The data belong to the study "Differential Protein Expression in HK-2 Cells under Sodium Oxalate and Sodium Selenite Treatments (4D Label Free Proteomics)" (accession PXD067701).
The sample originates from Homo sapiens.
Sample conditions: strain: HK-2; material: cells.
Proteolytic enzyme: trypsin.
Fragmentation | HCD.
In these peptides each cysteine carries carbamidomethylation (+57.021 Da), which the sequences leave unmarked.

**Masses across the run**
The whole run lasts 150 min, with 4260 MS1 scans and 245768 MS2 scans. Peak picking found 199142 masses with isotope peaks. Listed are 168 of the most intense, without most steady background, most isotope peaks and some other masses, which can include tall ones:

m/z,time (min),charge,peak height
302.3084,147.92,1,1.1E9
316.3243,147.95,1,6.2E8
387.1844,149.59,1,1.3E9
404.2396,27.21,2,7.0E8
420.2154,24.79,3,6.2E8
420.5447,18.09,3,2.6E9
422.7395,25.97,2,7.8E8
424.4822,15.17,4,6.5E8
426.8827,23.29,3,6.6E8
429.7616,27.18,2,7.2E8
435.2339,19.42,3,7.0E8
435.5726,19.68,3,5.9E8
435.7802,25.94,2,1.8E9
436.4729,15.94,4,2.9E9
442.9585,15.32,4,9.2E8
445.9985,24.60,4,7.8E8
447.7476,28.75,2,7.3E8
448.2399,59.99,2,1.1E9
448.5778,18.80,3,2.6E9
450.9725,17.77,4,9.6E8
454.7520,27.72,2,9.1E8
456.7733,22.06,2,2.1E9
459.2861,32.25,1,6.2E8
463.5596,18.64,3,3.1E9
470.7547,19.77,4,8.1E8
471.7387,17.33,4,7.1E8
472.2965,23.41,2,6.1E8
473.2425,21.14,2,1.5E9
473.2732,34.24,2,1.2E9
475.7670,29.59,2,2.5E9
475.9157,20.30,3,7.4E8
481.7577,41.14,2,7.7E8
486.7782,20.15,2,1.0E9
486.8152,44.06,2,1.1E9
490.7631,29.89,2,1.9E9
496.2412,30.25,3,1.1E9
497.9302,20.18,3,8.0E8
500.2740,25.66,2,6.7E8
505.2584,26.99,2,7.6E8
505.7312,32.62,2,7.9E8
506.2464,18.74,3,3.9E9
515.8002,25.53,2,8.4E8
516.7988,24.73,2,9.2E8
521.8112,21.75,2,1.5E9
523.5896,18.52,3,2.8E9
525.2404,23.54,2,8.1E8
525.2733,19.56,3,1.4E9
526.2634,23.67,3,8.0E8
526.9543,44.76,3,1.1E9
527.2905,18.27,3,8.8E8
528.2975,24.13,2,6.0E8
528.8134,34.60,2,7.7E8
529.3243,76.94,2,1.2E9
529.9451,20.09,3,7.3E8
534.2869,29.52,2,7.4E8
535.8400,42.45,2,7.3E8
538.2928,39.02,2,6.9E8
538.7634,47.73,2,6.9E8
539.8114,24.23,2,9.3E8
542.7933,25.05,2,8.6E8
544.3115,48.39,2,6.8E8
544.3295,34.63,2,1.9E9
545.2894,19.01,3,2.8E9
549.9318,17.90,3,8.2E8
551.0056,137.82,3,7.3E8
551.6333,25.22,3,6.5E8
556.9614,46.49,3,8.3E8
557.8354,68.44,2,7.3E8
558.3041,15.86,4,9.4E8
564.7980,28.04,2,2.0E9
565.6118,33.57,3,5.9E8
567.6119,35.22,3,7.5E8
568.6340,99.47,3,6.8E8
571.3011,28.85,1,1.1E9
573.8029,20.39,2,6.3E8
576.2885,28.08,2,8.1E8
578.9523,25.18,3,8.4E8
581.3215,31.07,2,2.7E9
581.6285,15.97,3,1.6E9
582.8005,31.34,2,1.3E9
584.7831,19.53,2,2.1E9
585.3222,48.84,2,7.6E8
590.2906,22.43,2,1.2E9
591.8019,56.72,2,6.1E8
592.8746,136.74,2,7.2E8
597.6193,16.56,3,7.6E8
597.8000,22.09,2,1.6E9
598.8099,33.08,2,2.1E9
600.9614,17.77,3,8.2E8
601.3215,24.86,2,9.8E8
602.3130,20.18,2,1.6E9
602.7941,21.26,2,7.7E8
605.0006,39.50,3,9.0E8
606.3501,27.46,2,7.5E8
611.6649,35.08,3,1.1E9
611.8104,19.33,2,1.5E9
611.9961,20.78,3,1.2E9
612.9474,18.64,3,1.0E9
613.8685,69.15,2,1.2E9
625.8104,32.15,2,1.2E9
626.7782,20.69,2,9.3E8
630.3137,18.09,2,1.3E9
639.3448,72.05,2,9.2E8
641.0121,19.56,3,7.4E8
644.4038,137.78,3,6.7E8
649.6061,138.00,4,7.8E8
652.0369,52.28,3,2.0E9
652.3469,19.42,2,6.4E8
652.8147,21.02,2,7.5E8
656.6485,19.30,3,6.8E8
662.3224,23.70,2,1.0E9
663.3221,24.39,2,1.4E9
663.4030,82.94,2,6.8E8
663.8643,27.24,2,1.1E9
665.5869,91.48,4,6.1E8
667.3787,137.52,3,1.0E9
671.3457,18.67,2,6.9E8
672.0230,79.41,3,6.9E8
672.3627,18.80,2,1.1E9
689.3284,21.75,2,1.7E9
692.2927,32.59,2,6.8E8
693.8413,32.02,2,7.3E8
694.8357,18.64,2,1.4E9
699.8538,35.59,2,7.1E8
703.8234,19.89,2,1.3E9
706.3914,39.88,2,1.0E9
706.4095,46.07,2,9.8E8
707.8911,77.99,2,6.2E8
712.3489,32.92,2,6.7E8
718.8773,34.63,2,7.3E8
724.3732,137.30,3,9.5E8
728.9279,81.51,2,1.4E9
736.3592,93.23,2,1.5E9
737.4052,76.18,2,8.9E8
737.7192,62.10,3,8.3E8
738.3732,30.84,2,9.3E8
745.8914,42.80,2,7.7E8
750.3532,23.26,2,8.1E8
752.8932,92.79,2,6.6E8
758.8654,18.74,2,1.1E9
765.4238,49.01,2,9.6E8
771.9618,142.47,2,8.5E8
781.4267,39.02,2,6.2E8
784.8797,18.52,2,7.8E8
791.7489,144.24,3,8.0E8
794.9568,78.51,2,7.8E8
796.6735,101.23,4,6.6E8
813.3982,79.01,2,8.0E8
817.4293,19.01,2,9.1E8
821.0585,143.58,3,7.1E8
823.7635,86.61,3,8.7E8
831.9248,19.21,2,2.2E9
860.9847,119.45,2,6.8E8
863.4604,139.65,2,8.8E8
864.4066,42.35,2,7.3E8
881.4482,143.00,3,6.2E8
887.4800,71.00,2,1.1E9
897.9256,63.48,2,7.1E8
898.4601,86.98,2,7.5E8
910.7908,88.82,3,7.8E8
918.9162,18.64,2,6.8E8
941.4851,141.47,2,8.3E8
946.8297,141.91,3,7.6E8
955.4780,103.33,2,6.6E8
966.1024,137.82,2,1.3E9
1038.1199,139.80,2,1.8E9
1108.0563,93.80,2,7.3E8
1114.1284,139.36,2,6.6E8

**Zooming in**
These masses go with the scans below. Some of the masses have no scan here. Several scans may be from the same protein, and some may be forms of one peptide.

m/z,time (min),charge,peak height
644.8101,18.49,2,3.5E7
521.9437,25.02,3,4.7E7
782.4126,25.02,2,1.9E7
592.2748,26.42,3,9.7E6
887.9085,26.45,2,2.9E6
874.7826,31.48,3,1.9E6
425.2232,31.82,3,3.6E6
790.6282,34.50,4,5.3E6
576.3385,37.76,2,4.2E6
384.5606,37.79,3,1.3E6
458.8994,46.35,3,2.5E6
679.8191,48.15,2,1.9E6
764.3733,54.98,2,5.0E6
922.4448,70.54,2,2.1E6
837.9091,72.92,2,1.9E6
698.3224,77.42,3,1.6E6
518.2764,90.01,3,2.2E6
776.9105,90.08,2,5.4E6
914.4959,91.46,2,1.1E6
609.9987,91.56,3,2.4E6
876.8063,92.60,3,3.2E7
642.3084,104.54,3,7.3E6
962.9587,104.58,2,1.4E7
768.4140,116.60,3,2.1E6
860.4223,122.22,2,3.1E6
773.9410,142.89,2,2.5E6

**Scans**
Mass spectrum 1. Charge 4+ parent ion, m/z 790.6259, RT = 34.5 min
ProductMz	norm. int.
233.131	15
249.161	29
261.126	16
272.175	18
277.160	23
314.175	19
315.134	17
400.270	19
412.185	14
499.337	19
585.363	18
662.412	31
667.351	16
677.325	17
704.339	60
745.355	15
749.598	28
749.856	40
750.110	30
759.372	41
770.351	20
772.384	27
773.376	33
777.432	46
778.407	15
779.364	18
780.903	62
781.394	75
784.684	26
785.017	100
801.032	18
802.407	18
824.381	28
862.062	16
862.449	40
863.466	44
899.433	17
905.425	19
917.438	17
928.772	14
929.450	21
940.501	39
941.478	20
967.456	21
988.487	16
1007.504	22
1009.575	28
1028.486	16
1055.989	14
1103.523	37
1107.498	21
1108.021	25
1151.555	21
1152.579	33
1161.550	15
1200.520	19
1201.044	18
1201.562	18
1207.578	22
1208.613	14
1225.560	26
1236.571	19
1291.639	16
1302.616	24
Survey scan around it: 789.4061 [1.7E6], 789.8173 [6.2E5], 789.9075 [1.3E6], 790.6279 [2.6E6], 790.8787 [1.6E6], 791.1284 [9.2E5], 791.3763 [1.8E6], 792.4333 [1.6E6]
First choice: YPNAELAWCQEEHKN[Deamidated]QGYYDYVKPR [60%] or YPNAELAWCQEEHKNQ[Deamidated]GYYDYVKPR [10%]
From: 2-oxoglutarate dehydrogenase complex component E1 (OGDH, Q02218), if the peptide is right
Peak assignments for the leading candidate:
a2 233.131
b2 261.126
y2 272.175
y7^3+ 314.175
internal NAE 315.134
y3 400.270
internal PNAE 412.185
y4 499.337
y5 662.412
y24^4+ 749.856
y24^4+ isotope 750.110
b7 759.372
y6 777.432
y18^3+ 801.032
y14^2+ 899.433
y21^3+ 905.425
y7 940.501
y17^2+ 1108.021
y18^2+ 1201.044
y19^2+ 1236.571

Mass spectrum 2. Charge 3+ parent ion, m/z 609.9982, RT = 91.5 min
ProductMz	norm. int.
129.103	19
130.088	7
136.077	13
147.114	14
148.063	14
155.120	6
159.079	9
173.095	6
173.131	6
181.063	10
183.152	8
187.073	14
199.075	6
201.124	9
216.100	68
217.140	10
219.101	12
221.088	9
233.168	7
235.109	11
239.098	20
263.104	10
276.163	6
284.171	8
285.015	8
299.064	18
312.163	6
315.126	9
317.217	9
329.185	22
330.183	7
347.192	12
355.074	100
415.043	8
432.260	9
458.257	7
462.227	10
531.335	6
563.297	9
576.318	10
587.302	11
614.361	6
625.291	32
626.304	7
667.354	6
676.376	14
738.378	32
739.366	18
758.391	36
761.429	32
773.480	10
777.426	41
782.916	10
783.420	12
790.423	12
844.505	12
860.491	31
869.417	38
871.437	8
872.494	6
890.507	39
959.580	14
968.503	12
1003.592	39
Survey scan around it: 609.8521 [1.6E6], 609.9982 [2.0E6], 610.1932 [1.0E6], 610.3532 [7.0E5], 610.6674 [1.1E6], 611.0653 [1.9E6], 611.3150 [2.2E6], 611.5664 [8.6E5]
First choice: KFGVVTEVVMIYDAEK [99%]
From: DAZ-associated protein 1 (DAZAP1, Q96EP5)
Peak assignments:
y1-18 129.103
y1-17 130.088
immonium Y 136.077
y1 147.114
y2 276.163
y3-18 329.185
y3 347.192
b4 432.260
y4 462.227
b5 531.335
b6-18 614.361
y5 625.291
y6 738.378
b7 761.429
b8 860.491
y7 869.417
b9 959.580
y8 968.503

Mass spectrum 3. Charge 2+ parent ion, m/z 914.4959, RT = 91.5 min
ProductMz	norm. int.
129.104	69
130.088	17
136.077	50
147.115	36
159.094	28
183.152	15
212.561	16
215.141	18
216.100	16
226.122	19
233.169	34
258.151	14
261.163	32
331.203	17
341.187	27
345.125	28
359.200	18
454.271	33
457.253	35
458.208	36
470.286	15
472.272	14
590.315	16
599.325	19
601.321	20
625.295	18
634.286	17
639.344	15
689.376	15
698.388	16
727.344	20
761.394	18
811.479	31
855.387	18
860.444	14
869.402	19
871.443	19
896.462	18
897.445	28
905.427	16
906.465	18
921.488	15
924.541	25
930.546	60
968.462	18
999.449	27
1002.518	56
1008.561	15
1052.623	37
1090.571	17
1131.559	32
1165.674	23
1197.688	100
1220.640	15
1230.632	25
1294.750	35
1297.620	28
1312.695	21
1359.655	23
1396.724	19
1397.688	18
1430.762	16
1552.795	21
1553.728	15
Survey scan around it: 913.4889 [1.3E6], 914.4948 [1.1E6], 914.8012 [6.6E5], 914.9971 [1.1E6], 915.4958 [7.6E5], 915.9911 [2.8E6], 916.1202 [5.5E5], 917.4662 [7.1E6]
The same neutral mass as scan 2, at another charge and at about the same time. The peaks in common include that scan's y1, y5 and y7.
First choice: KFGVVTEVVMIYDAEK [90%]
From: DAZ-associated protein 1 (DAZAP1, Q96EP5)
Peak assignments:
y1-17 130.088
immonium Y 136.077
y1 147.115
y5 625.295
y7 869.402
y8 968.462
b10 1090.571
y11 1297.620
y12 1396.724
b14 1552.795

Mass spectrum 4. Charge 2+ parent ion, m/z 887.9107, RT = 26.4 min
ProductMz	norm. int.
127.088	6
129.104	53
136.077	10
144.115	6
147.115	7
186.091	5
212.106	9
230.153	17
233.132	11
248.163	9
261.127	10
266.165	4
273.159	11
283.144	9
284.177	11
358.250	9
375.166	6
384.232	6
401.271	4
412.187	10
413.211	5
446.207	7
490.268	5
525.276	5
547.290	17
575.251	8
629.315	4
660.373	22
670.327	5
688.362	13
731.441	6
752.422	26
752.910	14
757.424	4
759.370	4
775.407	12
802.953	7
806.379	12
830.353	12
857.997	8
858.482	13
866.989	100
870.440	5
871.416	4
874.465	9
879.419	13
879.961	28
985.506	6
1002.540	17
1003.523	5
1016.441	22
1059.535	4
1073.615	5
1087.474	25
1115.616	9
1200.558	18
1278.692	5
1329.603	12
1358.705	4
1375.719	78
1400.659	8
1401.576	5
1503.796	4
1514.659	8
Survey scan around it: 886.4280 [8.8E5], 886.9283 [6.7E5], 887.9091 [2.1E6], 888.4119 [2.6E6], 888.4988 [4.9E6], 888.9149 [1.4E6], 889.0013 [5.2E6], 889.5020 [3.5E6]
First choice: YPNAELAWCQEEHK [99%]
From: 2-oxoglutarate dehydrogenase complex component E1 (OGDH, Q02218)
Peak assignments:
y1-18 129.104
immonium Y 136.077
y1 147.115
a2 233.132
b2 261.127
y2-18 266.165
internal PNA 283.144
y2 284.177
b3 375.166
internal PNAE 412.187
y3 413.211
b4 446.207
internal PNAEL 525.276
b5 575.251
y5 670.327
b7 759.370
y13^2+ 806.379
y6 830.353
y7 1016.441
y8 1087.474
y9 1200.558
y10 1329.603
y11 1400.659
y12 1514.659

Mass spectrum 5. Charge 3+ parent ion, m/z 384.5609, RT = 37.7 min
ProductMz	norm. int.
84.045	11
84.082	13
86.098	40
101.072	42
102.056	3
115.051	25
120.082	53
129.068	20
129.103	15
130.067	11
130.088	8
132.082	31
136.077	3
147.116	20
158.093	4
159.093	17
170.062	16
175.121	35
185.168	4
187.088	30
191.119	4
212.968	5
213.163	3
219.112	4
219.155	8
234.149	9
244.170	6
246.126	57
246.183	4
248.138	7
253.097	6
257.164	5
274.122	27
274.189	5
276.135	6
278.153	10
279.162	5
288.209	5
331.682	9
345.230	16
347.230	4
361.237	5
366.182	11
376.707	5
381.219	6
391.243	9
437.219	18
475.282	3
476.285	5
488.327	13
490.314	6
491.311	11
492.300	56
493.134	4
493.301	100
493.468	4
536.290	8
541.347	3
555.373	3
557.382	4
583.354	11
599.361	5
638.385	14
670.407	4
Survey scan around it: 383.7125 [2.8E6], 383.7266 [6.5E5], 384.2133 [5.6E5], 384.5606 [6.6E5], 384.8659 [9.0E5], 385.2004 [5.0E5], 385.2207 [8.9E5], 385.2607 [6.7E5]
First choice: DHLAVQSLIR [90%]
From: 2-oxoglutarate dehydrogenase complex component E1 (OGDH, Q02218) (or a close relative)
Peak assignments:
immonium Q-17 84.045
immonium L/I 86.098
immonium Q 101.072
y1-17 158.093
y1 175.121
b4^2+ 219.112
b2 253.097
y2 288.209
b3 366.182
b4 437.219
y4 488.327
b5 536.290
y5-17 599.361

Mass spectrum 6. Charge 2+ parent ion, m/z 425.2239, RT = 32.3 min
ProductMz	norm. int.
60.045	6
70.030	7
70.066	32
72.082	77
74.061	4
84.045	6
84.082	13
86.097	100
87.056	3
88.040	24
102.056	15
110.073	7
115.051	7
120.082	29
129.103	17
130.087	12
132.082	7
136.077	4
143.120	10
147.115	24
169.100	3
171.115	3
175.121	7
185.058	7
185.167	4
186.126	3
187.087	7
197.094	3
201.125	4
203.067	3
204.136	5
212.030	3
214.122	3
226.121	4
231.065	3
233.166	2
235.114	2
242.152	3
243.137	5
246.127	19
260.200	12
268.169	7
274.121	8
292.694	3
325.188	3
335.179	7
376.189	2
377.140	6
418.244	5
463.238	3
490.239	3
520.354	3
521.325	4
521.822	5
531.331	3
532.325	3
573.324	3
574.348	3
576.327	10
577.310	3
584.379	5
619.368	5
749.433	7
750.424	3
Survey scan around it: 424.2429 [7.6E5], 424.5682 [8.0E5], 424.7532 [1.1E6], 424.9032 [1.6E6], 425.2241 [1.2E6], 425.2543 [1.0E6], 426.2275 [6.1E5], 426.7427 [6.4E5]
First choice: SWLQMGK [80%]
From: Dolichyl-phosphate beta-glucosyltransferase (ALG5, Q9Y673), if the peptide is right
Peak assignments:
a1 60.045
immonium Q-17 84.045
immonium K-17 84.082
immonium L/I 86.097
y1-18 129.103
y1-17 130.087
y1 147.115
y2-18 186.126
y2 204.136
a2 246.127
b2 274.121
y3 335.179
y4 463.238
y5 576.327

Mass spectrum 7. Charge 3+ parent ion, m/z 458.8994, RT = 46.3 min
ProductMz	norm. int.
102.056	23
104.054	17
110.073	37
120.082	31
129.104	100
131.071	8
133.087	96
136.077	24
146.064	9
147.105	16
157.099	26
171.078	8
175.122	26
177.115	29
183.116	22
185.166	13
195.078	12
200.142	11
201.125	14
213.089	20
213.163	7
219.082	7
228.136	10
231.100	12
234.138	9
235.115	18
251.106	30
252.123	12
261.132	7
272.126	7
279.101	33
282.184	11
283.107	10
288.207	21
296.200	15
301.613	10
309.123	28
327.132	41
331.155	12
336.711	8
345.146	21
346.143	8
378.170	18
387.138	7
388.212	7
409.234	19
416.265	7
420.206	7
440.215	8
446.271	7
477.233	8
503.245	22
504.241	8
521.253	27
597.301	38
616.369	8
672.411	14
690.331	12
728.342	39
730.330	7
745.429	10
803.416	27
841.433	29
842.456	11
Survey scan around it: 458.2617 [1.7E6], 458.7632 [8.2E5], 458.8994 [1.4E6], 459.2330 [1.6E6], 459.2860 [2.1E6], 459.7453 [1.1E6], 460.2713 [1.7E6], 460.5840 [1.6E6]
First choice: GVDYVIMGMPHR [99%]
From: 2-oxoglutarate dehydrogenase complex component E1 (OGDH, Q02218)
Peak assignments:
immonium M 104.054
immonium H 110.073
a2 129.104
immonium Y 136.077
b2 157.099
y1 175.122
b3 272.126
internal VDY 378.170
y3 409.234
y5 597.301
y6 728.342
y7 841.433

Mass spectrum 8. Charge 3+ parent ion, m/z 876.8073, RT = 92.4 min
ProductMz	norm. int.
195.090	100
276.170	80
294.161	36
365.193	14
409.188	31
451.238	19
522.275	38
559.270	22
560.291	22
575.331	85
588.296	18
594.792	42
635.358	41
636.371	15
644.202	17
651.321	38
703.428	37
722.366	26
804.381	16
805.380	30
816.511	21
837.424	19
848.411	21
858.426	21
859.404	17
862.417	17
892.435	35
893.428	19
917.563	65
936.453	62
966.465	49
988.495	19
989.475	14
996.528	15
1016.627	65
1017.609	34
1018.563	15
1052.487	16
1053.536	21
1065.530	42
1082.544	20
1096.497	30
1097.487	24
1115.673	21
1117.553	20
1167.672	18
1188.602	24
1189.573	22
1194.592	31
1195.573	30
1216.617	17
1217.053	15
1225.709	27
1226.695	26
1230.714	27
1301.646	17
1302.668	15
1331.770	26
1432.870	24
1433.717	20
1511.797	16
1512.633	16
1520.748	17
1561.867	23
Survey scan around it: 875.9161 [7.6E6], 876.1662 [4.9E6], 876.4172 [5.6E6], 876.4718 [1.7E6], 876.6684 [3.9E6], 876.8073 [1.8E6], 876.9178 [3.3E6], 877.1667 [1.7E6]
First choice: WLPSSSPVTGYRVTTTPKNGPGPTK [35%]
Peak assignments:
b16-18^2+ 858.426
y10 996.528

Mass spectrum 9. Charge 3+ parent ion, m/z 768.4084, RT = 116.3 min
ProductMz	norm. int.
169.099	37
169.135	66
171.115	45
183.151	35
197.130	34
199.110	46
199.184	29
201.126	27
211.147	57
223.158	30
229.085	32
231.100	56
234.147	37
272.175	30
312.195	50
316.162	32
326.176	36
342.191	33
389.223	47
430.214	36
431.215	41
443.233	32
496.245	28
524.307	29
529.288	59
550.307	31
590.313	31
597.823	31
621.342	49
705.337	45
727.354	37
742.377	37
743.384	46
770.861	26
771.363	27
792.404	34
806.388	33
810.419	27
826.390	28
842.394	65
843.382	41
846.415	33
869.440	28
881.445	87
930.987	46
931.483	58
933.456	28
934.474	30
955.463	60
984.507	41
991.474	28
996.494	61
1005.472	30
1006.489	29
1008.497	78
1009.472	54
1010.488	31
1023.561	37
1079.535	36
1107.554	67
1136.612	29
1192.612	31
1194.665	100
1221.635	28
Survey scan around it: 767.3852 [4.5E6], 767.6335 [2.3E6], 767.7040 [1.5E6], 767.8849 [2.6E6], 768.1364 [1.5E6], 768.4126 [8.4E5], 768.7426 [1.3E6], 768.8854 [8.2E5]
First choice: TPLMVAACEGHLSTVEFLLSK [90%]
From: Protein TANC1 (TANC1, Q9C0D5)
Peak assignments:
a2 171.115
b2 199.110
y2 234.147
b3 312.195
b4 443.233
y14^2+ 810.419
b8-18 826.390
y16^2+ 881.445
y17^2+ 930.987
y17^2+ isotope 931.483
b9-18 955.463
y18^2+ 996.494
y9 1023.561

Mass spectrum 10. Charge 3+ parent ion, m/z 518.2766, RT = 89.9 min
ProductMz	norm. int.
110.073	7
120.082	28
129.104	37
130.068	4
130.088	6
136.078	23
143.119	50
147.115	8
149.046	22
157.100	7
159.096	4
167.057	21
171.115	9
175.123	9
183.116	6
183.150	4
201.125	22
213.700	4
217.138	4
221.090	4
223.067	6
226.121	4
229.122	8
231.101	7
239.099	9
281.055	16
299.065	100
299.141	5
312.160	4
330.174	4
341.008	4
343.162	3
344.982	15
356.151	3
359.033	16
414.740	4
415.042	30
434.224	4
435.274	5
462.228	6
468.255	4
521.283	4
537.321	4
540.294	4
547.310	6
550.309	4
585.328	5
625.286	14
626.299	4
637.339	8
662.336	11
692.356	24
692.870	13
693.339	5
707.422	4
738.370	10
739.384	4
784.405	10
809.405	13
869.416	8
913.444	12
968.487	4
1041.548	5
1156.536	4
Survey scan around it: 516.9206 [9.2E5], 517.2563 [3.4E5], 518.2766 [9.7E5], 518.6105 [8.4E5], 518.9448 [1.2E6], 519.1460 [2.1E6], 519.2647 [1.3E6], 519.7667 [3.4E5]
Compared with scan 2, this peptide measures about 275.16 Da lighter. Recurring here: that scan's y1, y4, y5, y6, y7 and y8. Moved by the same mass: that scan's b4 to 157.100 (b2 here), b8 to 585.328 (b6 here).
First choice: GVVTEVVMIYDAEK [98%]
From: DAZ-associated protein 1 (DAZAP1, Q96EP5)
Peak assignments:
a2 129.104
y2-17^2+ 130.068
y1-17 130.088
immonium Y 136.078
y1 147.115
b2 157.100
y3-17 330.174
y4 462.228
b5-18 468.255
b6 585.328
y5 625.286
y6 738.370
y13-18^2+ 739.384
y7 869.416
y8 968.487

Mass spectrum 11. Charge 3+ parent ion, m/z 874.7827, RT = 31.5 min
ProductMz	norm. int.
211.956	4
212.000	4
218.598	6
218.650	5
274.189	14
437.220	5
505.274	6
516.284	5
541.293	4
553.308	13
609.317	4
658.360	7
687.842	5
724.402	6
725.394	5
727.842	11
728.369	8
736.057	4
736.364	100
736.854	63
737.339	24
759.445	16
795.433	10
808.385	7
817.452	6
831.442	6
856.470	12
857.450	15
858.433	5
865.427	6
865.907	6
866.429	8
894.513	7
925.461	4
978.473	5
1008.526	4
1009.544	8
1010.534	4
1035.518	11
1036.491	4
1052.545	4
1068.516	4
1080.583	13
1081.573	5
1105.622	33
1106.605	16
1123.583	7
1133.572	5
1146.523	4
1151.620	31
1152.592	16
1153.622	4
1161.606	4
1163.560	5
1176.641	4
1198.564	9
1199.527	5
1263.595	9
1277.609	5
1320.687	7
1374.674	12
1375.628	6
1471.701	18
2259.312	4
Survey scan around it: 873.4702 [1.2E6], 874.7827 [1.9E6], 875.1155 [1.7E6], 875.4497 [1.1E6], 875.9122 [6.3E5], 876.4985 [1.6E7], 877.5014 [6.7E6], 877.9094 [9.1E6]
First choice: LLSHSSVAVDAAPPNQGGLATCSDVR [90%]
From: Protein TANC1 (TANC1, Q9C0D5)
Peak assignments:
y2 274.189
internal PPNQ 437.220
b10^2+ 505.274
y13^2+ 687.842
b7 724.402
y14-17^2+ 727.842
y14^2+ 736.364
y6 737.339
b8 795.433
y7 808.385
b9 894.513
y9 978.473
b10 1009.544
y10 1035.518
b11 1080.583
y11-17 1146.523
b12 1151.620
y11 1163.560
y24^2+ 1198.564
y12 1277.609
y13 1374.674
y14 1471.701

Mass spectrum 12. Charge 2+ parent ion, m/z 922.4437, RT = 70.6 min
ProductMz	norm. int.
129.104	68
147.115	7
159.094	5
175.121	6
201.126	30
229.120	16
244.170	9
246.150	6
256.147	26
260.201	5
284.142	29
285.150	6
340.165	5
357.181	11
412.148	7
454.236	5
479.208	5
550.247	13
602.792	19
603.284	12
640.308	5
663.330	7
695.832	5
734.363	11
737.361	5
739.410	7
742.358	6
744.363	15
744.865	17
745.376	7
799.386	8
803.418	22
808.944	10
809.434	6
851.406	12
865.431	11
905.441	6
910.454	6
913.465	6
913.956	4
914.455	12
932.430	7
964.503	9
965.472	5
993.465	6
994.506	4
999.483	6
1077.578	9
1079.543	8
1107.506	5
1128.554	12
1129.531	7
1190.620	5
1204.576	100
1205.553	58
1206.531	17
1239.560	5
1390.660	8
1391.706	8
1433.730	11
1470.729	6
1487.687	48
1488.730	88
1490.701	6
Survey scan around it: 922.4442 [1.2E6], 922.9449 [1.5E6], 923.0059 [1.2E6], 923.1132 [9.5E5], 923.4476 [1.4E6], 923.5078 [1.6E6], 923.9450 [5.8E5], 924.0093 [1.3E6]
First choice: DLQPWPNQMAIACGSR [99%]
From: Dolichyl-phosphate beta-glucosyltransferase (ALG5, Q9Y673)
Peak assignments:
immonium W 159.094
y1 175.121
a2 201.126
b2 229.120
internal PNQ 340.165
b3 357.181
b4 454.236
y4 479.208
y5 550.247
y11^2+ 602.792
b5 640.308
y6 663.330
y12^2+ 695.832
y7 734.363
b6 737.361
y13^2+ 744.363
y13^2+ isotope 744.865
y14-18^2+ 799.386
b7 851.406
y9 993.465
y10 1107.506
y11 1204.576
y12 1390.660
y13 1487.687

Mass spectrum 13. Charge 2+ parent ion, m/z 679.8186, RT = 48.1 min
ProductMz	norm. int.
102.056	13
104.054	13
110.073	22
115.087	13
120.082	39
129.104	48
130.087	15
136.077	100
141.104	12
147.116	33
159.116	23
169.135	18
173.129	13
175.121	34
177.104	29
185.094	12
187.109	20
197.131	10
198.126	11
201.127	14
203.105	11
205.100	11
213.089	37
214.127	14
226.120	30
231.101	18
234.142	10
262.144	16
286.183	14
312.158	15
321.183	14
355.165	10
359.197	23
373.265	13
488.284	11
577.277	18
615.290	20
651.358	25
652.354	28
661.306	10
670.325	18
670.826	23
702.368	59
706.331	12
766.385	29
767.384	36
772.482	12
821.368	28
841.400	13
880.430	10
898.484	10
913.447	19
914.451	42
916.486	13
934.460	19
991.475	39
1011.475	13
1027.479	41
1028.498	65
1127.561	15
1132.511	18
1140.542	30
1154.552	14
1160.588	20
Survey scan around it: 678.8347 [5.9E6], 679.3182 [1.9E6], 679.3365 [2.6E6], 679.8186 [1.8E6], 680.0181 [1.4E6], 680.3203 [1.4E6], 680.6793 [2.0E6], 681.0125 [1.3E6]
First choice: GFYGLDESDLDK [95%]
From: 2-oxoglutarate dehydrogenase complex component E1 (OGDH, Q02218)
Peak assignments:
immonium E 102.056
immonium F 120.082
y1-18 129.104
y1-17 130.087
immonium Y 136.077
y1 147.116
a2 177.104
b2 205.100
y2 262.144
prec-18^2+ 670.826
y6 706.331
y7 821.368
y8 934.460
y9 991.475
y10 1154.552

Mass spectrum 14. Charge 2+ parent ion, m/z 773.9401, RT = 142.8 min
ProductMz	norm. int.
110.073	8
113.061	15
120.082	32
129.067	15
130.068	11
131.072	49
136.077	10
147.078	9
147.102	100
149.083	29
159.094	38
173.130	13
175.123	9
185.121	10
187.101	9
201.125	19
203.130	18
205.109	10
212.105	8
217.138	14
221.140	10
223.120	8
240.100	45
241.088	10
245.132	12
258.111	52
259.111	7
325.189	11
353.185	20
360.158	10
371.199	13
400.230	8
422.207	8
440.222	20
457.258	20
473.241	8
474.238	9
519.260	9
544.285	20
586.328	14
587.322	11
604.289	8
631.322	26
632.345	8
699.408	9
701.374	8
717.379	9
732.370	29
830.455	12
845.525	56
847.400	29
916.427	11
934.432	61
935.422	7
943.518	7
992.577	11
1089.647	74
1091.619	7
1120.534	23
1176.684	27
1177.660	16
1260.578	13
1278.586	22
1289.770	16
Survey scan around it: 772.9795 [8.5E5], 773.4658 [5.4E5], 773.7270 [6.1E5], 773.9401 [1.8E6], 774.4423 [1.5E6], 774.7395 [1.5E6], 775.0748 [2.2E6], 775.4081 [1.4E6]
First choice: EQLSPFPFDLLLK [90%]
From: 2-oxoglutarate dehydrogenase complex component E1 (OGDH, Q02218)
Peak assignments:
immonium F 120.082
b2-18 240.100
b2-17 241.088
b2 258.111
b3-18 353.185
internal PFD 360.158
b3 371.199
b4-18 440.222
internal PFDLL 586.328
internal PFPFD 604.289
y7 845.525
y9 1089.647
y10 1176.684
y11 1289.770

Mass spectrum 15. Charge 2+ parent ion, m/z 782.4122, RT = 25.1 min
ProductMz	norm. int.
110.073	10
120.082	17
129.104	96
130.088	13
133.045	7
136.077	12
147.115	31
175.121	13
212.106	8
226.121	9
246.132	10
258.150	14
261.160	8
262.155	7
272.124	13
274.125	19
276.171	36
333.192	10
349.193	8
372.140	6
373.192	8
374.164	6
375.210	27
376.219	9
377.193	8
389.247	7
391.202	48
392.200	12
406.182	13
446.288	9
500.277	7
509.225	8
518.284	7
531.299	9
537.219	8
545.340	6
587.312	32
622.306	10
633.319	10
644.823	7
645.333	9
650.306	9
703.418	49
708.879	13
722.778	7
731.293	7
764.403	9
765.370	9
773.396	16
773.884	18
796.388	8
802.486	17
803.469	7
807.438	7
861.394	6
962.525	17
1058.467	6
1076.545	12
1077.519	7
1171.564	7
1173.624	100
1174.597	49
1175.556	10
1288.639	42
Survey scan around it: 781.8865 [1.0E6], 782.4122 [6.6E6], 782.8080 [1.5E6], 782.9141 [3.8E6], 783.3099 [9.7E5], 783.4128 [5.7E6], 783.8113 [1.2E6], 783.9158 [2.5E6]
First choice: FKDPNCVGTVLASR [99%]
From: DAZ-associated protein 1 (DAZAP1, Q96EP5)
Peak assignments:
immonium F 120.082
immonium C(cam) 133.045
y1 175.121
internal PN 212.106
internal VGT 258.150
y2 262.155
b2 276.171
y3 333.192
internal PNC 372.140
b3-18 373.192
b3-17 374.164
b3 391.202
y5 545.340
y11^2+ 587.312
y12^2+ 644.823
y7 703.418
y13^2+ 708.879
prec-18^2+ 773.396
prec-17^2+ 773.884
y8 802.486
b7 861.394
y9 962.525
y10 1076.545
y11 1173.624
y12 1288.639

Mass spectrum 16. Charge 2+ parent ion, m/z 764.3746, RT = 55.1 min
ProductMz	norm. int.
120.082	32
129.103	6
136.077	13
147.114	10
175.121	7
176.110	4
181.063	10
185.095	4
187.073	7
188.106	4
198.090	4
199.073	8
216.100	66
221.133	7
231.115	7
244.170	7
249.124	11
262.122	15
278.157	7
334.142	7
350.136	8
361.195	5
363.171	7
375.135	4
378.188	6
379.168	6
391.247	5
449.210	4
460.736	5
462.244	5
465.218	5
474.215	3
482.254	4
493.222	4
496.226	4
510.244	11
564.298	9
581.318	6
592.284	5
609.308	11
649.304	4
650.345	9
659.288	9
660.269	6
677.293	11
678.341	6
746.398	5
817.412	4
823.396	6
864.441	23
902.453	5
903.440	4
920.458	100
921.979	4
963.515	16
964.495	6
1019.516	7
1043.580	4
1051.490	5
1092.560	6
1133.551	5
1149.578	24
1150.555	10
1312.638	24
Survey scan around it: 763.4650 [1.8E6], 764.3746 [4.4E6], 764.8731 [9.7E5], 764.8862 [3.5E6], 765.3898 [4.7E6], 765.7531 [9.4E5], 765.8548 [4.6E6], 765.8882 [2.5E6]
First choice: SQYGEVVDCVIMK [99%]
From: DAZ-associated protein 1 (DAZAP1, Q96EP5)
Peak assignments:
y1-18 129.103
immonium Y 136.077
y1 147.114
a2 188.106
b2-18 198.090
b2-17 199.073
b2 216.100
y2 278.157
internal YGE 350.136
internal VDC 375.135
b3 379.168
y3 391.247
internal YGEV 449.210
y8^2+ 482.254
y5 650.345
y7 864.441
y8 963.515
y9 1092.560
y10 1149.578
y11 1312.638

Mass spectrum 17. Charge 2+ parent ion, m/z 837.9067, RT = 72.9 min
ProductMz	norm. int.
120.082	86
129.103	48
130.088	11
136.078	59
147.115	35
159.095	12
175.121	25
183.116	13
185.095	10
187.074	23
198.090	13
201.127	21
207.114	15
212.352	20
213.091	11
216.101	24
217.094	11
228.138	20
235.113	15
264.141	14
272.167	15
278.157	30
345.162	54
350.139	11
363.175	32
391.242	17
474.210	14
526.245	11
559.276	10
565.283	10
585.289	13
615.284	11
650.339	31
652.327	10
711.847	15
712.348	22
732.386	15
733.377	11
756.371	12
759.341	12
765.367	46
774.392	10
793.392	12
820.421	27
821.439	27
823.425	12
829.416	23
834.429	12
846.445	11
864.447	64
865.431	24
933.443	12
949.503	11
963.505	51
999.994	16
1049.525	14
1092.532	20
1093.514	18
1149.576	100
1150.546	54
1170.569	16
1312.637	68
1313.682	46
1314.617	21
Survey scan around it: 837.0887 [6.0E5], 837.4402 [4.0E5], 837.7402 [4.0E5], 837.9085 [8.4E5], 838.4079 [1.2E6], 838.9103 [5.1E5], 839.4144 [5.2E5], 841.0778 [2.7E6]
Against scan 16, the neutral mass is about 147.06 Da heavier. Shared peaks include scan 16's y1, y2, y3, y5, y7, y8, y10 and y11.
First choice: FSQYGEVVDCVIMK [99%]
From: DAZ-associated protein 1 (DAZAP1, Q96EP5)
Peak assignments:
immonium F 120.082
y1-18 129.103
y1-17 130.088
immonium Y 136.078
y1 147.115
internal GE 187.074
internal SQ-18 198.090
a2 207.114
internal SQ 216.101
b2-18 217.094
b2 235.113
y2 278.157
b3-18 345.162
internal YGE 350.139
b3 363.175
y3 391.242
y5 650.339
y12-18^2+ 711.847
y12-17^2+ 712.348
y6 765.367
y7-18 846.445
y7 864.447
y8 963.505
y9 1092.532
y10 1149.576
y11 1312.637

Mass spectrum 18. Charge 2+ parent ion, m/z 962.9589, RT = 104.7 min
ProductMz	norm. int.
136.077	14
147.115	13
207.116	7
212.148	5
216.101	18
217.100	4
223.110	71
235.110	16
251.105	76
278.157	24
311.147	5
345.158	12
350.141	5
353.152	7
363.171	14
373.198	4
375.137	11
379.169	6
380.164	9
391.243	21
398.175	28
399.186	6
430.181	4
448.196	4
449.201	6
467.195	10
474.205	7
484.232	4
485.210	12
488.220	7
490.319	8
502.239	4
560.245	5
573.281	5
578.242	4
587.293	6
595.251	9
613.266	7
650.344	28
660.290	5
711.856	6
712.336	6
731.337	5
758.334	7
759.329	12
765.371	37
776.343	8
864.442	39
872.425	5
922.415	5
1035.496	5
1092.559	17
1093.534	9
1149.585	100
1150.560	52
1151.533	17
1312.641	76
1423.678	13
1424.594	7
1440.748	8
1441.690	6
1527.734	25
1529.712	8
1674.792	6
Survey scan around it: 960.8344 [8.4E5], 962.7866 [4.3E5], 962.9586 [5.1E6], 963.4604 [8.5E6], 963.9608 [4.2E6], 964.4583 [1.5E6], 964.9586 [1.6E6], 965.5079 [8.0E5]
Relative to scan 17, the neutral mass is about 250.10 Da heavier. Shared peaks include scan 17's y1, y2, y3, y5, y6, y7, y10 and y11. Moved by the same mass: that scan's b2 to 485.210 (b4 here), b3 to 613.266 (b5 here).
First choice: SYFSQYGEVVDCVIMK [99%]
From: DAZ-associated protein 1 (DAZAP1, Q96EP5)
Peak assignments:
immonium Y 136.077
y1 147.115
internal FS-28 207.116
internal SQ 216.101
internal FS-18 217.100
a2 223.110
internal FS 235.110
b2 251.105
y2 278.157
internal FSQ-18 345.158
internal YGE 350.141
internal FSQ 363.171
internal VDC 375.137
b3-18 380.164
y3 391.243
b3 398.175
b4-18 467.195
internal VVDC 474.205
b4 485.210
internal DCVI 488.220
b5 613.266
y5 650.344
y12-18^2+ 711.856
y12-17^2+ 712.336
y6 765.371
y7 864.442
y9 1092.559
y10 1149.585
y11 1312.641
y12-17 1423.678
y13 1527.734
y14 1674.792

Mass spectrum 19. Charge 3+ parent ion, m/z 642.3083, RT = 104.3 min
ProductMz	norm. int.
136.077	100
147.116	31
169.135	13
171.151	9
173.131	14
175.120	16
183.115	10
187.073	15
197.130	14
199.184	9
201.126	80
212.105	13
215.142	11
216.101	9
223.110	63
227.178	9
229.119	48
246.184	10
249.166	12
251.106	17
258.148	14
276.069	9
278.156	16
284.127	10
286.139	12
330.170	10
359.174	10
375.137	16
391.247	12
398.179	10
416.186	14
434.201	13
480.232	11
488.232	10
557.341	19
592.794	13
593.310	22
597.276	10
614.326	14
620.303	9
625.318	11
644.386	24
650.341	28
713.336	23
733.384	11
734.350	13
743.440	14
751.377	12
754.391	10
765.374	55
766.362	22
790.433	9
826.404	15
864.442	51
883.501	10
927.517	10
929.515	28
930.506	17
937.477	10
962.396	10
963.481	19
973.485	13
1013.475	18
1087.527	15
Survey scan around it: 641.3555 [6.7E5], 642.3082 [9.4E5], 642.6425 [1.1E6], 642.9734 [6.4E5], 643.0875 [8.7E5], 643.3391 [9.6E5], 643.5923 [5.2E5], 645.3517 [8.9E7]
The same neutral mass as scan 18, in a different charge state and at about the same time. Shared peaks include scan 18's b2, b3, y1, y2, y3, y5, y6 and y7.
First choice: SYFSQYGEVVDCVIMK [90%]
From: DAZ-associated protein 1 (DAZAP1, Q96EP5)
Peak assignments:
immonium Y 136.077
y1 147.116
a2 223.110
b2 251.106
y2 278.156
internal VDC 375.137
y3 391.247
b3 398.179
y5 650.341
y6 765.374
y7 864.442
b8 962.396

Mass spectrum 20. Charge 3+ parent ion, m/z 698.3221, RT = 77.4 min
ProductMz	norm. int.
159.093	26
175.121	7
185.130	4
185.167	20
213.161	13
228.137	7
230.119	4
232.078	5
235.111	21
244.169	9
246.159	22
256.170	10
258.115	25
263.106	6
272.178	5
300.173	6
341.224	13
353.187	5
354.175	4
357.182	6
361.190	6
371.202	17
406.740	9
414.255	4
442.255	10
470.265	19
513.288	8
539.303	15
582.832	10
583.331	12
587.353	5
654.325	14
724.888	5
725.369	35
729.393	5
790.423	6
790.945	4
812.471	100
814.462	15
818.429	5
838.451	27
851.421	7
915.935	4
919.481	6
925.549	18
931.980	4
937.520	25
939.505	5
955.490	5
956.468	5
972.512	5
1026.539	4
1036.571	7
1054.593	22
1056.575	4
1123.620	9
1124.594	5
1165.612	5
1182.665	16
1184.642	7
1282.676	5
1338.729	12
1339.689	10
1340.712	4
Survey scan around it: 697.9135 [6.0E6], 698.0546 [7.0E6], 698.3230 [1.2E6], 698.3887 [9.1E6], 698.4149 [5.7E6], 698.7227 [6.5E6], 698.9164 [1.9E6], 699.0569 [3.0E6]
First choice: DFEADDTCLAHCWVVVR [90%]
From: Probable tRNA(His) guanylyltransferase (THG1L, Q9NWX6)
Peak assignments:
immonium W 159.093
y1 175.121
a2 235.111
b2 263.106
y6 818.429
y15^2+ 915.935
y7 955.490
y8 1026.539
Probably mixed in: IVQELPQLLDAR (2+), giving b2 213.161, y2 246.159, b3 341.224, b4 470.265, y5 587.353, y7 812.471, y8 925.549, y9 1054.593, y10 1182.665

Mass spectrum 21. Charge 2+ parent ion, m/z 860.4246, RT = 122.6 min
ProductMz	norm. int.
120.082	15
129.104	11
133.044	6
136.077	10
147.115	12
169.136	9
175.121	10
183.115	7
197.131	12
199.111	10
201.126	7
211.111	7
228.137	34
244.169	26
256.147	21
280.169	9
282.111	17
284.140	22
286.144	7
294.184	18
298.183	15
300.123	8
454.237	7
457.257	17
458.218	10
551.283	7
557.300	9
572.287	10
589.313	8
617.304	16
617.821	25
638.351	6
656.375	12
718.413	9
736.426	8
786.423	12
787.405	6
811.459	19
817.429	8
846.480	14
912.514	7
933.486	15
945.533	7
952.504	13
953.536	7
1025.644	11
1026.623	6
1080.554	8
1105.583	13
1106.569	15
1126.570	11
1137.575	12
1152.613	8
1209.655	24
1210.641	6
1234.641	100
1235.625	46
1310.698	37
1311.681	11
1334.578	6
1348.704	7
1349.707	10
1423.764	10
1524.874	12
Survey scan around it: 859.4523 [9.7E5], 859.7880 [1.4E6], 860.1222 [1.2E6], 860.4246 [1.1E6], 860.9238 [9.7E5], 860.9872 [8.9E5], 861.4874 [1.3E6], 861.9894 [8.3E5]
First choice: DSPWPGFFTLDGQPR [99%]
From: 2-oxoglutarate dehydrogenase complex component E1 (OGDH, Q02218)
Peak assignments:
immonium F 120.082
y1 175.121
b3-18 282.111
internal LDG 286.144
b3 300.123
y4 457.257
y5 572.287
y11^2+ 617.821
y7 786.423
y8 933.486
y9 1080.554
y10 1137.575
y11 1234.641

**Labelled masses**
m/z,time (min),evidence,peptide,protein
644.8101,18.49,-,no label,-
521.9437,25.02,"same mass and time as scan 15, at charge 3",FKDPNCVGTVLASR,DAZAP1
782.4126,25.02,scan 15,FKDPNCVGTVLASR,DAZAP1
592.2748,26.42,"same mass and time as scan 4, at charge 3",YPNAELAWCQEEHK,OGDH
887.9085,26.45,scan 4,YPNAELAWCQEEHK,OGDH
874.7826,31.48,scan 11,LLSHSSVAVDAAPPNQGGLATCSDVR,TANC1
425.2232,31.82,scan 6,SWLQMGK (uncertain),"ALG5, if the peptide is right"
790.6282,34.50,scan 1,YPNAELAWCQEEHKN[Deamidated]QGYYDYVKPR (uncertain),"OGDH, if the peptide is right"
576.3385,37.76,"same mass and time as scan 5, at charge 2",DHLAVQSLIR,OGDH (or a close relative)
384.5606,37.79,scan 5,DHLAVQSLIR,OGDH (or a close relative)
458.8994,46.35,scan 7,GVDYVIMGMPHR,OGDH
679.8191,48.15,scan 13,GFYGLDESDLDK,OGDH
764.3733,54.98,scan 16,SQYGEVVDCVIMK,DAZAP1
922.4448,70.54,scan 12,DLQPWPNQMAIACGSR,ALG5
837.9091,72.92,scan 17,FSQYGEVVDCVIMK,DAZAP1
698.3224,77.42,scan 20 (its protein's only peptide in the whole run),DFEADDTCLAHCWVVVR,THG1L (rests on one peptide)
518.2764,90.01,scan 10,GVVTEVVMIYDAEK,DAZAP1
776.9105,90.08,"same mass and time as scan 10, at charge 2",GVVTEVVMIYDAEK,DAZAP1
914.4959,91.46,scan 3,KFGVVTEVVMIYDAEK,DAZAP1
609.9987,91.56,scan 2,KFGVVTEVVMIYDAEK,DAZAP1
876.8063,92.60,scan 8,WLPSSSPVTGYRVTTTPKNGPGPTK (only a guess),-
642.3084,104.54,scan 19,SYFSQYGEVVDCVIMK,DAZAP1
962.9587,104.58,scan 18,SYFSQYGEVVDCVIMK,DAZAP1
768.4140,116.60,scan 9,TPLMVAACEGHLSTVEFLLSK,TANC1
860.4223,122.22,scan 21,DSPWPGFFTLDGQPR,OGDH
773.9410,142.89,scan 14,EQLSPFPFDLLLK,OGDH

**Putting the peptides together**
- Scans 2, 3, 10, 15, 16, 17, 18 and 19: 6 peptides of DAZ-associated protein 1 (DAZAP1, Q96EP5). These scans cover residues 28-43, 58-71 and 135-150 of its 407 residues.
- Scans 4, 5, 7, 13, 14 and 21: 6 peptides of 2-oxoglutarate dehydrogenase complex component E1 (OGDH, Q02218). These scans cover residues 126-135, 173-184, 301-312, 586-600, 931-943 and 948-961 of its 1023 residues. 1 of the peptides could also come from a close relative. Scan 1 may belong here too.
- Scans 9 and 11: 2 peptides of Protein TANC1 (TANC1, Q9C0D5). These scans cover residues 1147-1167 and 1630-1655 of its 1861 residues.